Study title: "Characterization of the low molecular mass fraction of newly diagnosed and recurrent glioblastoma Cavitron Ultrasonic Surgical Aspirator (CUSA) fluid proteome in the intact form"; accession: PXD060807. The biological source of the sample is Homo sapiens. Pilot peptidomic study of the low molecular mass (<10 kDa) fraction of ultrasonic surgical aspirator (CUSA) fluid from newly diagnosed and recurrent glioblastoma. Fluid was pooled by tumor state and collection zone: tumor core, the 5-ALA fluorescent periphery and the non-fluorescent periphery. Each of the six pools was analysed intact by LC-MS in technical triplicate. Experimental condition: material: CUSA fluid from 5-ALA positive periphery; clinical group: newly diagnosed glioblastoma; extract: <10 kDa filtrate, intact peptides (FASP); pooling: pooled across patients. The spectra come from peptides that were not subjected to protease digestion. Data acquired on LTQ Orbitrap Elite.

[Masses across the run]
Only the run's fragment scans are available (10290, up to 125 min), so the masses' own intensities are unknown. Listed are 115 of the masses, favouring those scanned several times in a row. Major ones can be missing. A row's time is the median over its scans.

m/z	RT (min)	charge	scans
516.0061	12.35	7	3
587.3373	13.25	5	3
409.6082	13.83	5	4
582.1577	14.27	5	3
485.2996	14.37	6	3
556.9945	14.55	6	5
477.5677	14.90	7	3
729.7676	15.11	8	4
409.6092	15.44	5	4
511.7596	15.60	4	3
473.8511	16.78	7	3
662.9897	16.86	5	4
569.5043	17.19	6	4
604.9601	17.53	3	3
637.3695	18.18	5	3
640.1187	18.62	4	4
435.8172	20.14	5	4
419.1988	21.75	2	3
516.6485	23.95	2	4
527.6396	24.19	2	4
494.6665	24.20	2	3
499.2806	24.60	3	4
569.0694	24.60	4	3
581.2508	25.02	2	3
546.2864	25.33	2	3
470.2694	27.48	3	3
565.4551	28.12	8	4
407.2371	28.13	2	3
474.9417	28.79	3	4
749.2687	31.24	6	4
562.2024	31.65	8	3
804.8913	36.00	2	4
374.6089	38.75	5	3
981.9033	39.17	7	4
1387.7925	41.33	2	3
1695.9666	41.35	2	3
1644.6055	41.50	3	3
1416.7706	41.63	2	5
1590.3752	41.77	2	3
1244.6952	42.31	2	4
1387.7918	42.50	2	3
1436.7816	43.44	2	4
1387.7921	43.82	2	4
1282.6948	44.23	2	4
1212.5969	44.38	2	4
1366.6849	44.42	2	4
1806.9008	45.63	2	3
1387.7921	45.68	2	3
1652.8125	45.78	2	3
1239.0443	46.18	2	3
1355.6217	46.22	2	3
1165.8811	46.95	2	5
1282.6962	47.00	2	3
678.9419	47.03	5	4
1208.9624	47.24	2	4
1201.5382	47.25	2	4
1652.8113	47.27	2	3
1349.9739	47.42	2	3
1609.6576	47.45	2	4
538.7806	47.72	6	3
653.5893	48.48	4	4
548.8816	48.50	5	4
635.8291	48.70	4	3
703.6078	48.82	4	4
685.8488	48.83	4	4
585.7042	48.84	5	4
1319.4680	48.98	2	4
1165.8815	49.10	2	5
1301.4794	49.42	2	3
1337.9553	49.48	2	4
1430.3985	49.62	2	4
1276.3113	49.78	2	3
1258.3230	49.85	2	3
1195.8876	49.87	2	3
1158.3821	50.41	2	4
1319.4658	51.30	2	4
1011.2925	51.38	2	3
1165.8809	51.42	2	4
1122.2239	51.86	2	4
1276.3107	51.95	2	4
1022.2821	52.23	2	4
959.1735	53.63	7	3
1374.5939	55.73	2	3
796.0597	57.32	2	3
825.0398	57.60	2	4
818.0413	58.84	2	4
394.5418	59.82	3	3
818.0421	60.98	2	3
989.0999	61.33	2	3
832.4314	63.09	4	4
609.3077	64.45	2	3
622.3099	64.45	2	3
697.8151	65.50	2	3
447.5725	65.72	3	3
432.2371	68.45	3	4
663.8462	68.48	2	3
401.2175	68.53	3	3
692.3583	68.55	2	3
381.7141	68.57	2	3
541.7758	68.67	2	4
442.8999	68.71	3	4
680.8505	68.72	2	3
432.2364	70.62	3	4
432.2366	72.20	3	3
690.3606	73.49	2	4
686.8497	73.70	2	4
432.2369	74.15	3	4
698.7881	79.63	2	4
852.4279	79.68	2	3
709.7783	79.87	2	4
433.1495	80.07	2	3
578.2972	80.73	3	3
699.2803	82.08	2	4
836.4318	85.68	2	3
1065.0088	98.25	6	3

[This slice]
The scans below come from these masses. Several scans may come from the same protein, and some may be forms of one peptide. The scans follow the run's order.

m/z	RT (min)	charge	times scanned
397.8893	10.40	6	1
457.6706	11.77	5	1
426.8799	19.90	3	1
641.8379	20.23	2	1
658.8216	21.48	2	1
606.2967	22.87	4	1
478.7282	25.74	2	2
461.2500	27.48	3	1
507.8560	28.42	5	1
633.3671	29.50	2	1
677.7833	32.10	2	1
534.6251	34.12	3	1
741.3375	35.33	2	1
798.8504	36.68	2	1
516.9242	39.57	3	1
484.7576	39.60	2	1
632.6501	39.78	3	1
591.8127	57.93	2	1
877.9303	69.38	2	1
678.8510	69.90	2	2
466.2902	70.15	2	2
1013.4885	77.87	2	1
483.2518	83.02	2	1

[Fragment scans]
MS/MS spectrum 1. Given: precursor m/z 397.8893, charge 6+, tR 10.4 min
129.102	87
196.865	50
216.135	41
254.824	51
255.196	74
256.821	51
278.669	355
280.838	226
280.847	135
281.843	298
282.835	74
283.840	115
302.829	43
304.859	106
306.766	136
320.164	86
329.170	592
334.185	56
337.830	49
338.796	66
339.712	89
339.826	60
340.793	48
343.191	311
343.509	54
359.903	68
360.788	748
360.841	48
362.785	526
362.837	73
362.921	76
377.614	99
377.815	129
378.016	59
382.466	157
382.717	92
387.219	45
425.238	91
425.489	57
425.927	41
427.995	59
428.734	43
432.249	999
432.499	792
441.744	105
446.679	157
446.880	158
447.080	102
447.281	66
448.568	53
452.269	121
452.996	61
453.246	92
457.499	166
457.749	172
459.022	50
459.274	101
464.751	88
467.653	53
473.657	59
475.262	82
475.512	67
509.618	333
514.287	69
Proposed peptide: RKAEGDAKGDKAKVKDEPQRR
Certainty: 0.90
Protein: Non-histone chromosomal protein HMG-17 (HMGN2, P05204)
Marked peaks:
mz,ion
278.669,y4 2+
343.191,y5 2+
464.751,y7 2+
514.287,y8 2+
452.269,y11 3+
509.618,y13 3+
329.170,b6 2+
428.734,b8 2+
343.509,b10 3+
334.185,y5-H2O 2+
320.164,b6-H2O 2+

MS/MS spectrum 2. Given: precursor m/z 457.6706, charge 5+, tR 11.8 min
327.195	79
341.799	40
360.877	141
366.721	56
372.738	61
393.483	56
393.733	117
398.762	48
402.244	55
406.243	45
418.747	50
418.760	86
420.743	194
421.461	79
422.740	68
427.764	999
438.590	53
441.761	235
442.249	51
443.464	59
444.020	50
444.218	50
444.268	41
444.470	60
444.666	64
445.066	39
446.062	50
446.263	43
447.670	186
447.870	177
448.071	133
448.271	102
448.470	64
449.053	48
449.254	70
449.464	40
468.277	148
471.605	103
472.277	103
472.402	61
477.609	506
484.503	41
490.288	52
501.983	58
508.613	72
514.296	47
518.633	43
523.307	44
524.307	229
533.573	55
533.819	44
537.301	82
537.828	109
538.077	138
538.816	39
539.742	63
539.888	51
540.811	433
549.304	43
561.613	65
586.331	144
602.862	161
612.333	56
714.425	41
Proposed peptide: SARLSAKPAPPKPEPRPKKASA
Certainty: 0.90
Protein: High mobility group nucleosome-binding domain-containing protein 4 (HMGN4, O00479)
Marked peaks:
mz,ion
427.764,y8 2+
540.811,y10 2+
360.877,y10 3+
468.277,y13 3+
524.307,y15 3+
586.331,b6
714.425,b7
406.243,b8 2+
441.761,b9 2+
490.288,b10 2+
327.195,b10 3+
538.816,b11 2+
602.862,b12 2+
402.244,b12 3+
477.609,b14 3+
418.760,y8-H2O 2+
549.304,int. PPKPE

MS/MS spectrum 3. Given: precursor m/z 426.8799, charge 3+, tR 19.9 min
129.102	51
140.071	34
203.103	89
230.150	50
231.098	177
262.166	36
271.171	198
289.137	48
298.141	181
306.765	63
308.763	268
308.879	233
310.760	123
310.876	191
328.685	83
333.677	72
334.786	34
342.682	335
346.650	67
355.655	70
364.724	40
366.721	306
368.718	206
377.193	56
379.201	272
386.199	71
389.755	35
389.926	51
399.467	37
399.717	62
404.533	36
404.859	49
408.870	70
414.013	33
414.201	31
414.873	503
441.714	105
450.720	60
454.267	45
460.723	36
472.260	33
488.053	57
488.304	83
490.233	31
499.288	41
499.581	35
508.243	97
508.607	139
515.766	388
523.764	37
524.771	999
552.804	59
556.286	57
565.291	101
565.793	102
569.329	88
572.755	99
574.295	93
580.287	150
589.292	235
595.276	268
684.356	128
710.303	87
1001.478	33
Proposed peptide: TEKPIDSETKM
Certainty: 0.99
Protein: Excitatory amino acid transporter 1 (SLC1A3, P43003)
Marked peaks:
mz,ion
379.201,y3
508.243,y4
595.276,y5
298.141,y5 2+
710.303,y6
355.655,y6 2+
460.723,y8 2+
524.771,y9 2+
589.292,y10 2+
231.098,b2
569.329,b5
684.356,b6
342.682,b6 2+
386.199,b7 2+
450.720,b8 2+
1001.478,b9
565.291,b10 2+
490.233,y4-H2O
289.137,y5-H2O 2+
346.650,y6-H2O 2+
515.766,y9-H2O 2+
580.287,y10-H2O 2+
333.677,b6-H2O 2+
377.193,b7-H2O 2+
441.714,b8-H2O 2+
556.286,b10-H2O 2+
203.103,a2
230.150,int. TK
454.267,int. KPID
565.793,b10 2+ isotope

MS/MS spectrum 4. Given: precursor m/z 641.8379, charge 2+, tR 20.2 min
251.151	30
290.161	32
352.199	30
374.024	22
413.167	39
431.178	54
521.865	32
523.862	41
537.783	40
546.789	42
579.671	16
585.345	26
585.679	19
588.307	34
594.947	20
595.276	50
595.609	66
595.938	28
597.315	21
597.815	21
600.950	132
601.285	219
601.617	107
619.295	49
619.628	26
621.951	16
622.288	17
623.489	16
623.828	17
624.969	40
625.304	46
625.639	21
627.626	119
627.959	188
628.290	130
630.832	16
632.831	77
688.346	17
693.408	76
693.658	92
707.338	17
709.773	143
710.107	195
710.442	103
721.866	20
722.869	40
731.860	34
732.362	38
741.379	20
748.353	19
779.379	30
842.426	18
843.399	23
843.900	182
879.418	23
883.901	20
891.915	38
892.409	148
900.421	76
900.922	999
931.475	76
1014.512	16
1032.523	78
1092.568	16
Proposed peptide: HLTPEEKSAVTA
Certainty: 0.90
Protein: Hemoglobin subunit beta (HBB, P68871) (or a close relative)
Marked peaks:
mz,ion
931.475,y9
1032.523,y10
251.151,b2
352.199,b3
707.338,b6
1092.568,b10
546.789,b10 2+
597.315,b11 2+
688.346,y7-NH3
1014.512,y10-H2O
537.783,b10-H2O 2+
588.307,b11-H2O 2+
632.831,precursor-H2O 2+
597.815,b11 2+ isotope

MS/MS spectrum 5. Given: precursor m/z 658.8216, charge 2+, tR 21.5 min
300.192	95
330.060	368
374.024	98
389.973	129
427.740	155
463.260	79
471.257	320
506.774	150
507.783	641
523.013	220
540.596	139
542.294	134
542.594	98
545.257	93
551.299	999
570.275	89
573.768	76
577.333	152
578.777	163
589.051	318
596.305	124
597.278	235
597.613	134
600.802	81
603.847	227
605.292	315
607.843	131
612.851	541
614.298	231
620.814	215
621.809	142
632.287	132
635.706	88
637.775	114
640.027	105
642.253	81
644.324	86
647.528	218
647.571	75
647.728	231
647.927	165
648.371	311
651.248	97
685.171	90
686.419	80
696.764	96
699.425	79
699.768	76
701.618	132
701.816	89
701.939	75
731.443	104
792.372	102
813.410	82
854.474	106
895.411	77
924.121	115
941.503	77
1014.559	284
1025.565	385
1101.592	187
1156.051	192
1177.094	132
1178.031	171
Proposed peptide: LGGPEAAKSDETAA
Certainty: 0.90
Protein: Heat shock protein beta-1 (HSPB1, P04792)
Marked peaks:
mz,ion
792.372,y8
545.257,y11 2+
573.768,y12 2+
596.305,b7
578.777,b12 2+
614.298,b13 2+
605.292,b13-H2O 2+

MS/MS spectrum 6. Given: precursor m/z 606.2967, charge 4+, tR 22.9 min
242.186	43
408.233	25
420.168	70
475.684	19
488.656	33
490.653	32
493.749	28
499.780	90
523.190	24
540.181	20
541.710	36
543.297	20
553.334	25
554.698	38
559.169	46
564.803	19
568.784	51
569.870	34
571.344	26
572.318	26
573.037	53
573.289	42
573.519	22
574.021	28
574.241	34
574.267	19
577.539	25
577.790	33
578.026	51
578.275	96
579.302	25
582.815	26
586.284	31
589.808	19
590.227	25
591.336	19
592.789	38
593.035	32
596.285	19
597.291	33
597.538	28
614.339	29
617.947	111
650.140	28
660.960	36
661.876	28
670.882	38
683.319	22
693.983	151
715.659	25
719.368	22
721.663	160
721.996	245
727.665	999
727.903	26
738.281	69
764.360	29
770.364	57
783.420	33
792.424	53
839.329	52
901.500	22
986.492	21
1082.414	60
Proposed peptide: IKTVETRDGQVINETSQHHDD
Certainty: 0.99
Protein: Vimentin (VIM, P08670)
Marked peaks:
mz,ion
523.190,y4
738.281,y6
839.329,y7
420.168,y7 2+
1082.414,y9
541.710,y9 2+
617.947,y16 3+
660.960,y17 3+
693.983,y18 3+
727.665,y19 3+
770.364,y20 3+
578.026,y20 4+
242.186,b2
571.344,b5
564.803,b10 2+
614.339,b11 2+
670.882,b12 2+
727.903,b13 2+
792.424,b14 2+
475.684,y8-H2O 2+
553.334,b5-H2O
661.876,b12-H2O 2+
783.420,b14-H2O 2+
578.275,y20 4+ isotope

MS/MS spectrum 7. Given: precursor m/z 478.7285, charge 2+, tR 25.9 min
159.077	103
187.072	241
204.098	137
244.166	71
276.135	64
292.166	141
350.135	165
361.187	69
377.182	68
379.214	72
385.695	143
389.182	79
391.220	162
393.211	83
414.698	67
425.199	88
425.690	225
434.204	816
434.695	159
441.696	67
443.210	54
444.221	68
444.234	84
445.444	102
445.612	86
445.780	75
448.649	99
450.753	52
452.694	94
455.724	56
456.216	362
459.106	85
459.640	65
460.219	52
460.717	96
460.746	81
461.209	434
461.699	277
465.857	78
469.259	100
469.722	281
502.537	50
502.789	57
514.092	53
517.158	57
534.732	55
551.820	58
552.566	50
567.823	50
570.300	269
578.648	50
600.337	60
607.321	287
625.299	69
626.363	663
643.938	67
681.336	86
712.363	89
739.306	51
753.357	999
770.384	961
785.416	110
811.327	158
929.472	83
Proposed peptide: GEYKFQNA
Certainty: 0.85
Other possibilities: anything else 0.15
Protein: Albumin (ALB, P02768)
Marked peaks:
mz,ion
204.098,y2
607.321,y5
770.384,y6
385.695,y6 2+
187.072,b2
350.135,b3
625.299,b5
753.357,b6
377.182,b6 2+
434.204,b7 2+
460.219,b4-H2O
461.209,b4-NH3
425.199,b7-H2O 2+
425.690,b7-NH3 2+
159.077,a2
469.722,precursor-H2O 2+
276.135,int. FQ
292.166,int. YK

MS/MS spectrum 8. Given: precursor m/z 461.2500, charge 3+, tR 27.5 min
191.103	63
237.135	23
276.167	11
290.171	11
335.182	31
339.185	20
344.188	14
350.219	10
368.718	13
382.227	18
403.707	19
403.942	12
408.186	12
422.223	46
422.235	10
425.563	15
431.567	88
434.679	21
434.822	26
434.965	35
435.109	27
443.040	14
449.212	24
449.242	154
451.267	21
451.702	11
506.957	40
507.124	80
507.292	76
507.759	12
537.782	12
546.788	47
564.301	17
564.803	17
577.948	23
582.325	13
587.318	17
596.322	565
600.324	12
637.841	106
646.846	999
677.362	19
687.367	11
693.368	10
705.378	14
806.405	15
Compared with scan 4, the neutral mass is about 99.07 Da heavier. Shifted by that mass, divided by the ion's charge: that scan's b2 to 350.219 (b3 here), b3 to 451.267 (b4 here), b6 to 806.405 (b7 here), b10 2+ to 596.322 (b11 2+ here), b11 2+ to 646.846 (b12 2+ here).
Proposed peptide: VHLTPEEKSAVTA
Certainty: 0.99
Protein: Hemoglobin subunit beta (HBB, P68871) (or a close relative)
Marked peaks:
mz,ion
191.103,y2
290.171,y3
705.378,y7
237.135,b2
350.219,b3
451.267,b4
677.362,b6
339.185,b6 2+
806.405,b7
403.707,b7 2+
546.788,b10 2+
596.322,b11 2+
646.846,b12 2+
687.367,y7-H2O
344.188,y7-H2O 2+
507.759,y10-H2O 2+
564.301,y11-H2O 2+
537.782,b10-H2O 2+
587.318,b11-H2O 2+
637.841,b12-H2O 2+
564.803,y11-H2O 2+ isotope

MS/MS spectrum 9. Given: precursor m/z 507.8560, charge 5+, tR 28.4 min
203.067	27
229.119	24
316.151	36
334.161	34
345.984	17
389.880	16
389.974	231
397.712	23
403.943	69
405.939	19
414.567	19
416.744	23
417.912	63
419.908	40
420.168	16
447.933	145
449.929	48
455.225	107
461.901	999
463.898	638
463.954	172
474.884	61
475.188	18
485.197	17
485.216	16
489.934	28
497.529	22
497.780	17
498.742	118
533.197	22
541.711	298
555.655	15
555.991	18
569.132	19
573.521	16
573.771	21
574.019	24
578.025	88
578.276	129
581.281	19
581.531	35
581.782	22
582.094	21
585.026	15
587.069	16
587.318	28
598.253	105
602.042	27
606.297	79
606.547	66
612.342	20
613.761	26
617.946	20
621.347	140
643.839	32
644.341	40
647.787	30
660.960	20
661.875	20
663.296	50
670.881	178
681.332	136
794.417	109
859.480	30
Relative to scan 6, this peptide measures about 113.09 Da heavier. The peaks in common include scan 6's y7 2+, y9 2+, y16 3+ and y17 3+. Shifted by that mass, divided by the ion's charge: scan 6's b10 2+ to 621.347 (b11 2+ here), b11 2+ to 670.881 (b12 2+ here).
Proposed peptide: LIKTVETRDGQVINETSQHHDD
Certainty: 0.90
Protein: Vimentin (VIM, P08670)
Marked peaks:
mz,ion
420.168,y7 2+
541.711,y9 2+
598.253,y10 2+
647.787,y11 2+
474.884,y12 3+
617.946,y16 3+
660.960,y17 3+
621.347,b11 2+
414.567,b11 3+
670.881,b12 2+
533.197,y9-NH3 2+
612.342,b11-H2O 2+
661.875,b12-H2O 2+

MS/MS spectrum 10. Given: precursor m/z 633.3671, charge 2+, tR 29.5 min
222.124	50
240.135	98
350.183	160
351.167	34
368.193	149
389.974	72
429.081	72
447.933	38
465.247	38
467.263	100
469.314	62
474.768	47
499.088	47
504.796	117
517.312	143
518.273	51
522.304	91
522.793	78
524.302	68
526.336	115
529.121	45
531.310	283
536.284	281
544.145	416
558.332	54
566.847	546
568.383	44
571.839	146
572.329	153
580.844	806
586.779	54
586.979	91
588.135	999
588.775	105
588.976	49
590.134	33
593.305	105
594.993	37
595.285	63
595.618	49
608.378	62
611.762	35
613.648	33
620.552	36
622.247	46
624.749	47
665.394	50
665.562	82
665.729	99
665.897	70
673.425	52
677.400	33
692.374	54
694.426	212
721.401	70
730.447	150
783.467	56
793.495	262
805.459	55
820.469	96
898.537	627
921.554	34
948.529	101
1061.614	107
Proposed peptide: (pyro)-QKQPAGKVQIVS
Certainty: 0.99
Protein: Microtubule-associated protein 4 (MAP4, P27816)
Marked peaks:
mz,ion
673.425,y6
730.447,y7
898.537,y9
240.135,b2
368.193,b3
465.247,b4
536.284,b5
593.305,b6
721.401,b7
820.469,b8
948.529,b9
474.768,b9 2+
1061.614,b10
531.310,b10 2+
580.844,b11 2+
783.467,y8-H2O
504.796,y10-H2O 2+
222.124,b2-H2O
350.183,b3-H2O
351.167,b3-NH3
518.273,b5-H2O
522.304,b10-H2O 2+
522.793,b10-NH3 2+
571.839,b11-H2O 2+
572.329,b11-NH3 2+
469.314,int. KVQI

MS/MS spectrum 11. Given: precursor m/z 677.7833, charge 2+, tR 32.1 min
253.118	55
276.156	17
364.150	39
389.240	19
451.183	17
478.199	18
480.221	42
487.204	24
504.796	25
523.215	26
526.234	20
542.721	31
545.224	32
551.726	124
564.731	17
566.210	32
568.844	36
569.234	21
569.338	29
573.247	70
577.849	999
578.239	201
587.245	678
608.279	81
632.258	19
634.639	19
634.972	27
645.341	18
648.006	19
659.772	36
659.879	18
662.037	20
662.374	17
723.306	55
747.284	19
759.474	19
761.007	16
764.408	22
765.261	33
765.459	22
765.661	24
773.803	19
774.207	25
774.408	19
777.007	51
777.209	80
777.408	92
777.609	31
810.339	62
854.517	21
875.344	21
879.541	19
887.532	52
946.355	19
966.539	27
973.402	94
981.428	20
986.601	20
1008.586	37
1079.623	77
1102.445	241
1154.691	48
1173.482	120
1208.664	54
Proposed peptide: GHGEVQDSYEAY
Certainty: 0.99
Protein: KH domain-containing, RNA-binding, signal transduction-associated protein 1 (KHDRBS1, Q07666)
Marked peaks:
mz,ion
253.118,y2
545.224,y4
632.258,y5
747.284,y6
875.344,y7
480.221,b5
608.279,b6
723.306,b7
810.339,b8
973.402,b9
487.204,b9 2+
1102.445,b10
551.726,b10 2+
1173.482,b11
587.245,b11 2+
364.150,y3-H2O
478.199,b9-H2O 2+
542.721,b10-H2O 2+
578.239,b11-H2O 2+
451.183,int. SYEA

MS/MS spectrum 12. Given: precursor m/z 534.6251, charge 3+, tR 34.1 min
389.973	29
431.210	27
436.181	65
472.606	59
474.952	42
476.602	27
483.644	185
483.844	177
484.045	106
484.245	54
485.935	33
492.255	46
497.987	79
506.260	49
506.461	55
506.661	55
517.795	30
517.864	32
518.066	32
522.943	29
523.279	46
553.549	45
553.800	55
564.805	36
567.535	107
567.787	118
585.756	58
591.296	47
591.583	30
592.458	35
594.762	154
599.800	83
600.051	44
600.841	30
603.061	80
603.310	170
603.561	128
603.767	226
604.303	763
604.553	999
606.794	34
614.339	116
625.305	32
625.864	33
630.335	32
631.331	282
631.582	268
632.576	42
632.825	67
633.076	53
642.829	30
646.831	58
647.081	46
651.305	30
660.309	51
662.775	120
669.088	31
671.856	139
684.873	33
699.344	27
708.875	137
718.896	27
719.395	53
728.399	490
Proposed peptide: GKDLMEKVKSPELQ
Certainty: 0.60
Other possibilities: anything else 0.40
Protein: Apolipoprotein A-II (APOA2, P02652), if the peptide is right
Marked peaks:
mz,ion
708.875,y12 2+
671.856,b12 2+
728.399,b13 2+
719.395,b13-H2O 2+

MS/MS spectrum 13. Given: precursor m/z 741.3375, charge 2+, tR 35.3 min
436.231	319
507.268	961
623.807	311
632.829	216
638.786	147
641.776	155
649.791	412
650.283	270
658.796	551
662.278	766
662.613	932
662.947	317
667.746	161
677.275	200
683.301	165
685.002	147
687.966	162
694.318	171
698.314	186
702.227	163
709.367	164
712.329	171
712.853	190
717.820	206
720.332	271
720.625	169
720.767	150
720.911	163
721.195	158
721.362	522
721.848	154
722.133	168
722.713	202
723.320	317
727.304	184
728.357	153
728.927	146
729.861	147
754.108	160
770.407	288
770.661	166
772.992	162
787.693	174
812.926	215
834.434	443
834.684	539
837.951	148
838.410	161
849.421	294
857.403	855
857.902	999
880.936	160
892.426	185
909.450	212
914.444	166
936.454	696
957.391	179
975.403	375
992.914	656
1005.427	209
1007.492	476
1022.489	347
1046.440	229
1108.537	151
Proposed peptide: GNDSTASQDVANRF
Certainty: 0.99
Protein: Protein kinase C alpha type (PRKCA, P17252)
Marked peaks:
mz,ion
436.231,y3
507.268,y4
721.362,y6
849.421,y7
936.454,y8
1007.492,y9
1108.537,y10
975.403,b10
1046.440,b11
658.796,b13 2+
957.391,b10-H2O
649.791,b13-H2O 2+
650.283,b13-NH3 2+

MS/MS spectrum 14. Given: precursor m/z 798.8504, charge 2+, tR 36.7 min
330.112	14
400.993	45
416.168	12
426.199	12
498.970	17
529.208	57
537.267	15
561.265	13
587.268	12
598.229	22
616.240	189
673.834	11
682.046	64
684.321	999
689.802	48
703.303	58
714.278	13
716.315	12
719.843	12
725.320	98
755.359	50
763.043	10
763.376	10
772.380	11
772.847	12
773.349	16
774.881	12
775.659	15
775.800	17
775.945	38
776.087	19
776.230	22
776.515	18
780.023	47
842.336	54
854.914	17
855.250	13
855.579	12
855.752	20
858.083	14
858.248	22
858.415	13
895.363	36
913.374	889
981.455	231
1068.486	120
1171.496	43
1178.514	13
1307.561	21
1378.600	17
Proposed peptide: AQPECSPEAPPAEAAE
Certainty: 0.99
Protein: Myristoylated alanine-rich C-kinase substrate (MARCKS, P29966)
Marked peaks:
mz,ion
587.268,y6
684.321,y7
755.359,y8
981.455,y10
1068.486,y11
1171.496,y12
426.199,b4
529.208,b5
616.240,b6
842.336,b8
913.374,b9
1178.514,b12
1307.561,b13
1378.600,b14
598.229,b6-H2O
895.363,b9-H2O
330.112,int. PEC
537.267,int. PPAEAA

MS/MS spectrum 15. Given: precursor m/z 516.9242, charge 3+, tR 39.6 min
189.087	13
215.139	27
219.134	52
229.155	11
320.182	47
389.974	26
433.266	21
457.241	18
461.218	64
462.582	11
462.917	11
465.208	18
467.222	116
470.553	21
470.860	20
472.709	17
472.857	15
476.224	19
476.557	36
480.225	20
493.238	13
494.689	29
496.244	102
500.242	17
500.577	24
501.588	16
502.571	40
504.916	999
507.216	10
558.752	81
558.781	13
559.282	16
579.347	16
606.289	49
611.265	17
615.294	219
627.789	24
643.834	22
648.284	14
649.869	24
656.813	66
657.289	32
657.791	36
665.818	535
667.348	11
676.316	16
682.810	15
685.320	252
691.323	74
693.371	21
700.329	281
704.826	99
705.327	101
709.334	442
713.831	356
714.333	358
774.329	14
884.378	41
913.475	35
Proposed peptide: GHFTEEDKATITSL
Certainty: 0.90
Protein: Hemoglobin subunit gamma-2 (HBG2, P69892) (or a close relative)
Marked peaks:
mz,ion
219.134,y2
320.182,y3
433.266,y4
472.709,b8 2+
558.752,b10 2+
615.294,b11 2+
665.818,b12 2+
709.334,b13 2+
606.289,b11-H2O 2+
656.813,b12-H2O 2+
700.329,b13-H2O 2+

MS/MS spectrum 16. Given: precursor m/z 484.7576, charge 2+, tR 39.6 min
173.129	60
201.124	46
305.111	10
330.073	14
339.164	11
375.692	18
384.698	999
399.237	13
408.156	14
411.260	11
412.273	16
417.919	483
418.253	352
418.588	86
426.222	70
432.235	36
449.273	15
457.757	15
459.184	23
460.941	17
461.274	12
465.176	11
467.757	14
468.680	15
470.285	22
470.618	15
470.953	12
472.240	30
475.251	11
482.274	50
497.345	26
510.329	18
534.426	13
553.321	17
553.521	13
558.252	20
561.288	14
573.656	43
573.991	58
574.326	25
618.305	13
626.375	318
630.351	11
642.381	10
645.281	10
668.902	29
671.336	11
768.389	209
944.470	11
Proposed peptide: SLPLVDTHS
Certainty: 0.99
Protein: Vimentin (VIM, P08670)
Marked peaks:
mz,ion
459.184,y4
558.252,y5
671.336,y6
768.389,y7
384.698,y7 2+
201.124,b2
411.260,b4
510.329,b5
432.235,b8 2+
375.692,y7-H2O 2+
173.129,a2

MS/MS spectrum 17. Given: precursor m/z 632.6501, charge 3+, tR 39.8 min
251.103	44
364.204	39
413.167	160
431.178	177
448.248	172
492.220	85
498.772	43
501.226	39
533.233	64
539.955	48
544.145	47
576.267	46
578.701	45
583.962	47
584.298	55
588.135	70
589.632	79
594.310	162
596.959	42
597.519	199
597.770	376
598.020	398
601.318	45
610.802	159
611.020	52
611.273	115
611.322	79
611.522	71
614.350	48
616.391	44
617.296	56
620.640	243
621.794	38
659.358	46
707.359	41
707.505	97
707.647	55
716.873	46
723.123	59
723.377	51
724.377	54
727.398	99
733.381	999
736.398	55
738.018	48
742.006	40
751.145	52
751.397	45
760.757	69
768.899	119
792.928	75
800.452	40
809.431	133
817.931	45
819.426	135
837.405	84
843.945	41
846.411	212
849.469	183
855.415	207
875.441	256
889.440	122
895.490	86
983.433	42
Proposed peptide: (ac)-SETAPAETATPAPVEKSPA
Certainty: 0.90
Protein: Histone H1.5 (H1-5, P16401)
Marked peaks:
mz,ion
727.398,y7
364.204,y7 2+
895.490,y9
448.248,y9 2+
498.772,y10 2+
733.381,y15 2+
768.899,y16 2+
819.426,y17 2+
589.632,y18 3+
431.178,b4
855.415,b17 2+
724.377,y15-H2O 2+
413.167,b4-H2O
983.433,b10-H2O
846.411,b17-H2O 2+

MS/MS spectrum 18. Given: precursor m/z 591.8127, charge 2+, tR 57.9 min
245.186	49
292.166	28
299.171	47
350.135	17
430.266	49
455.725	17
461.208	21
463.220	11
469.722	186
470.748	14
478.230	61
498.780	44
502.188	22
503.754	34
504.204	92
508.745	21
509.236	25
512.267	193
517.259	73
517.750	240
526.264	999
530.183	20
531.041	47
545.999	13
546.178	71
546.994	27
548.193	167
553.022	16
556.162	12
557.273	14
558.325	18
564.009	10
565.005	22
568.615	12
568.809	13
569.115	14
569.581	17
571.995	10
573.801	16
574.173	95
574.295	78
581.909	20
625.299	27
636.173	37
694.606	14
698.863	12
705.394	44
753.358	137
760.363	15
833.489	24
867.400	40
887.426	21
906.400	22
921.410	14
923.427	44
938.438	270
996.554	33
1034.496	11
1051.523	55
Compared with scan 7, this peptide measures about 226.17 Da heavier. Recurring here: scan 7's b3, b5 and b6. Moved by the same mass, divided by the ion's charge: scan 7's y2 to 430.266 (y4 here), y5 to 833.489 (y7 here), y6 to 996.554 (y8 here), y6 2+ to 498.780 (y8 2+ here).
Proposed peptide: GEYKFQNALL
Certainty: 0.99
Protein: Albumin (ALB, P02768)
Marked peaks:
mz,ion
245.186,y2
430.266,y4
558.325,y5
705.394,y6
833.489,y7
996.554,y8
498.780,y8 2+
350.135,b3
478.230,b4
625.299,b5
753.358,b6
867.400,b7
938.438,b8
469.722,b8 2+
1051.523,b9
526.264,b9 2+
461.208,b4-NH3
921.410,b8-NH3
1034.496,b9-NH3
517.259,b9-H2O 2+
517.750,b9-NH3 2+
292.166,int. YK
299.171,int. NAL

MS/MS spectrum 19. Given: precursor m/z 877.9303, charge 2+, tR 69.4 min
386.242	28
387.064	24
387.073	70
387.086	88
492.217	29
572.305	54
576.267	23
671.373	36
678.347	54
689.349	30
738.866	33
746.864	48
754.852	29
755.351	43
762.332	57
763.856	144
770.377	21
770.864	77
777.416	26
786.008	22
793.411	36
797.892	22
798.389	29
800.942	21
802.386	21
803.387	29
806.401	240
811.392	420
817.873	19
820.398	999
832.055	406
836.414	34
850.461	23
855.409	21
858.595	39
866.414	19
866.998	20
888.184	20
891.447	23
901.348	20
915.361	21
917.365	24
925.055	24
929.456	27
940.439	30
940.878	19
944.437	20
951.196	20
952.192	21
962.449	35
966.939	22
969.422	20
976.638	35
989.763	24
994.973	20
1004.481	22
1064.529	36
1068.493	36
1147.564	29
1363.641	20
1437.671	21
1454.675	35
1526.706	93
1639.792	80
Proposed peptide: FDDVVGETVGKTDYIP
Certainty: 0.90
Protein: Microtubule-associated protein 4 (MAP4, P27816)
Marked peaks:
mz,ion
793.411,y7
576.267,b5
762.332,b7
962.449,b9
1147.564,b11
1363.641,b13
1526.706,b14
763.856,b14 2+
1639.792,b15
820.398,b15 2+
944.437,b9-H2O
754.852,b14-H2O 2+
811.392,b15-H2O 2+
386.242,int. TVGK
755.351,b14-H2O 2+ isotope

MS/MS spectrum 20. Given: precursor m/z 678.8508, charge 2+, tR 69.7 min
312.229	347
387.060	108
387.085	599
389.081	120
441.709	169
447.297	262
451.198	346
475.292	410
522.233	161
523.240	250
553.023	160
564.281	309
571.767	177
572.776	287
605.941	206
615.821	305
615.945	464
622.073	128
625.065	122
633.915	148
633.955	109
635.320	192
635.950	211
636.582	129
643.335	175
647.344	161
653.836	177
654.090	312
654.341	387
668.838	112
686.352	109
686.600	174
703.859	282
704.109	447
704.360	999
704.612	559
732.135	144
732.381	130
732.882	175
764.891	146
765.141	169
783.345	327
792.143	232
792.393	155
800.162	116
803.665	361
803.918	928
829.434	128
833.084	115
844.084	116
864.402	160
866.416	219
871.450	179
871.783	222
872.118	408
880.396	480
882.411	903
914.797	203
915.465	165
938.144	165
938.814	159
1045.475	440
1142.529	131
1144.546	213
Proposed peptide: unidentified

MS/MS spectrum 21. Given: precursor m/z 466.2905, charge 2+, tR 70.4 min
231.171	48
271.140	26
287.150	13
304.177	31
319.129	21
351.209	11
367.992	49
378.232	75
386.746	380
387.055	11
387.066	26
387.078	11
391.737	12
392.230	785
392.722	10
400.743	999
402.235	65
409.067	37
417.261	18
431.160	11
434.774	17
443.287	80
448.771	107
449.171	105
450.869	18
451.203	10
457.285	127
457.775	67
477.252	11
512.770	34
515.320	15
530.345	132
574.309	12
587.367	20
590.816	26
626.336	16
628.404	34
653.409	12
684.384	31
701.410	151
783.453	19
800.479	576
Proposed peptide: FRLLGNVL
Certainty: 0.99
Protein: Hemoglobin subunit beta (HBB, P68871) (or a close relative)
Marked peaks:
mz,ion
231.171,y2
402.235,y4
515.320,y5
628.404,y6
304.177,b2
417.261,b3
530.345,b4
587.367,b5
701.410,b6
351.209,b6 2+
800.479,b7
400.743,b7 2+
287.150,b2-NH3
684.384,b6-NH3
783.453,b7-NH3
391.737,b7-H2O 2+
392.230,b7-NH3 2+
457.285,precursor-H2O 2+
457.775,precursor-NH3 2+
271.140,int. GNV

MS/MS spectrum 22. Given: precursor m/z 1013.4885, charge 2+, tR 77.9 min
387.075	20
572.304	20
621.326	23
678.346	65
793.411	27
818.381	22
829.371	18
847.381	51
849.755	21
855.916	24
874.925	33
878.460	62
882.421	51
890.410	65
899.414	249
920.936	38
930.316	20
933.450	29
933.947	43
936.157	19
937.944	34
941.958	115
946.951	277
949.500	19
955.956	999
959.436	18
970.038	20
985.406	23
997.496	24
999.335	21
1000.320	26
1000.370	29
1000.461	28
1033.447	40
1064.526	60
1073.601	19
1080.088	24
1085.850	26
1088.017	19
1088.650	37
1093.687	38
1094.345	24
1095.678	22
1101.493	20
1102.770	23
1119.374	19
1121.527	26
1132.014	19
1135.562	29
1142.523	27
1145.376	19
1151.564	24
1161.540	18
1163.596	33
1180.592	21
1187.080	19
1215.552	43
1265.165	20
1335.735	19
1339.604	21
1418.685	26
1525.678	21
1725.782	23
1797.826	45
Compared with scan 19, this peptide measures about 271.12 Da heavier. Shared peaks include that scan's y7. Moved by the same mass, divided by the ion's charge: scan 19's b5 to 847.381 (b8 here), b7 to 1033.447 (b10 here), b11 to 1418.685 (b14 here), b14 to 1797.826 (b17 here), b14 2+ to 899.414 (b17 2+ here).
Proposed peptide: AEAFDDVVGETVGKTDYIP
Certainty: 0.90
Protein: Microtubule-associated protein 4 (MAP4, P27816)
Marked peaks:
mz,ion
793.411,y7
847.381,b8
1033.447,b10
1418.685,b14
1797.826,b17
899.414,b17 2+
955.956,b18 2+
829.371,b8-H2O
1215.552,b12-H2O
890.410,b17-H2O 2+
946.951,b18-H2O 2+

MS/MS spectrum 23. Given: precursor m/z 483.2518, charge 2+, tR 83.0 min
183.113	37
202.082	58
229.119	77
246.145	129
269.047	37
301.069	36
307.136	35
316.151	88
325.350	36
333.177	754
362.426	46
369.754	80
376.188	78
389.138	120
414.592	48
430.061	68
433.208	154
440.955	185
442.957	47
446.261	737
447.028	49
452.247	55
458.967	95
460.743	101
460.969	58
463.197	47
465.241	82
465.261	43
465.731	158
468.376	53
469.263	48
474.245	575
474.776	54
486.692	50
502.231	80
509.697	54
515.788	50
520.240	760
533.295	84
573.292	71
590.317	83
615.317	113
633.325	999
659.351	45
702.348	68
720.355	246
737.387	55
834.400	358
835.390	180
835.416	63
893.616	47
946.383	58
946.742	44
Proposed peptide: LDFGSLSNL
Certainty: 0.99
Protein: Small ribosomal subunit protein eS17 (RPS17, P08708)
Marked peaks:
mz,ion
246.145,y2
333.177,y3
446.261,y4
533.295,y5
590.317,y6
737.387,y7
229.119,b2
376.188,b3
433.208,b4
520.240,b5
633.325,b6
720.355,b7
834.400,b8
316.151,y3-NH3
573.292,y6-NH3
835.390,y8-NH3
502.231,b5-H2O
615.317,b6-H2O
702.348,b7-H2O
474.245,precursor-H2O 2+
202.082,int. SN

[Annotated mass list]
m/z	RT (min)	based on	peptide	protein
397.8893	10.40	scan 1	RKAEGDAKGDKAKVKDEPQRR	HMGN2
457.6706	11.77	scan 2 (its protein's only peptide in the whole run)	SARLSAKPAPPKPEPRPKKASA	HMGN4 (rests on one peptide)
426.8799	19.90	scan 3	TEKPIDSETKM	SLC1A3
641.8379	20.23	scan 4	HLTPEEKSAVTA	HBB (or a close relative)
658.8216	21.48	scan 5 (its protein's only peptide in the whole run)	LGGPEAAKSDETAA	HSPB1 (rests on one peptide)
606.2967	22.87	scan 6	IKTVETRDGQVINETSQHHDD	VIM
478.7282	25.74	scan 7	GEYKFQNA	ALB
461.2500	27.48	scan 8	VHLTPEEKSAVTA	HBB (or a close relative)
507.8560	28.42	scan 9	LIKTVETRDGQVINETSQHHDD	VIM
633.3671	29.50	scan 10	(pyro)-QKQPAGKVQIVS	MAP4
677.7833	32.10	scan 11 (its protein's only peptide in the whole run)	GHGEVQDSYEAY	KHDRBS1 (rests on one peptide)
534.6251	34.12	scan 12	GKDLMEKVKSPELQ (uncertain)	APOA2, if the peptide is right
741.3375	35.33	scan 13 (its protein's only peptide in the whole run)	GNDSTASQDVANRF	PRKCA (rests on one peptide)
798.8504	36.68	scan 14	AQPECSPEAPPAEAAE	MARCKS
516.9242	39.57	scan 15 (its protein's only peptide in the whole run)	GHFTEEDKATITSL	HBG2 (or a close relative) (rests on one peptide)
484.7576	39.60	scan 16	SLPLVDTHS	VIM
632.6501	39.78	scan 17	(ac)-SETAPAETATPAPVEKSPA	H1-5
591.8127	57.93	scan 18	GEYKFQNALL	ALB
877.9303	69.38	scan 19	FDDVVGETVGKTDYIP	MAP4
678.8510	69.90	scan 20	not assigned	-
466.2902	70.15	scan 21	FRLLGNVL	HBB (or a close relative)
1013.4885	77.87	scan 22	AEAFDDVVGETVGKTDYIP	MAP4
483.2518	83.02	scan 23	LDFGSLSNL	RPS17

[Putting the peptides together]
- Scans 4, 8 and 21: 3 peptides of Hemoglobin subunit beta (HBB, P68871). These scans cover residues 2-14 and 104-111 of its 147 residues. 1 of the peptides could also come from a close relative.
- Scans 6, 9 and 16: 3 peptides of Vimentin (VIM, P08670). These scans cover residues 430-438 and 443-464 of its 466 residues.
- Scans 7 and 18: 2 peptides of Albumin (ALB, P02768). These scans cover residues 423-432 of its 609 residues.
- Scans 10, 19 and 22: 3 peptides of Microtubule-associated protein 4 (MAP4, P27816). These scans cover residues 31-49 and 985-996 of its 1152 residues.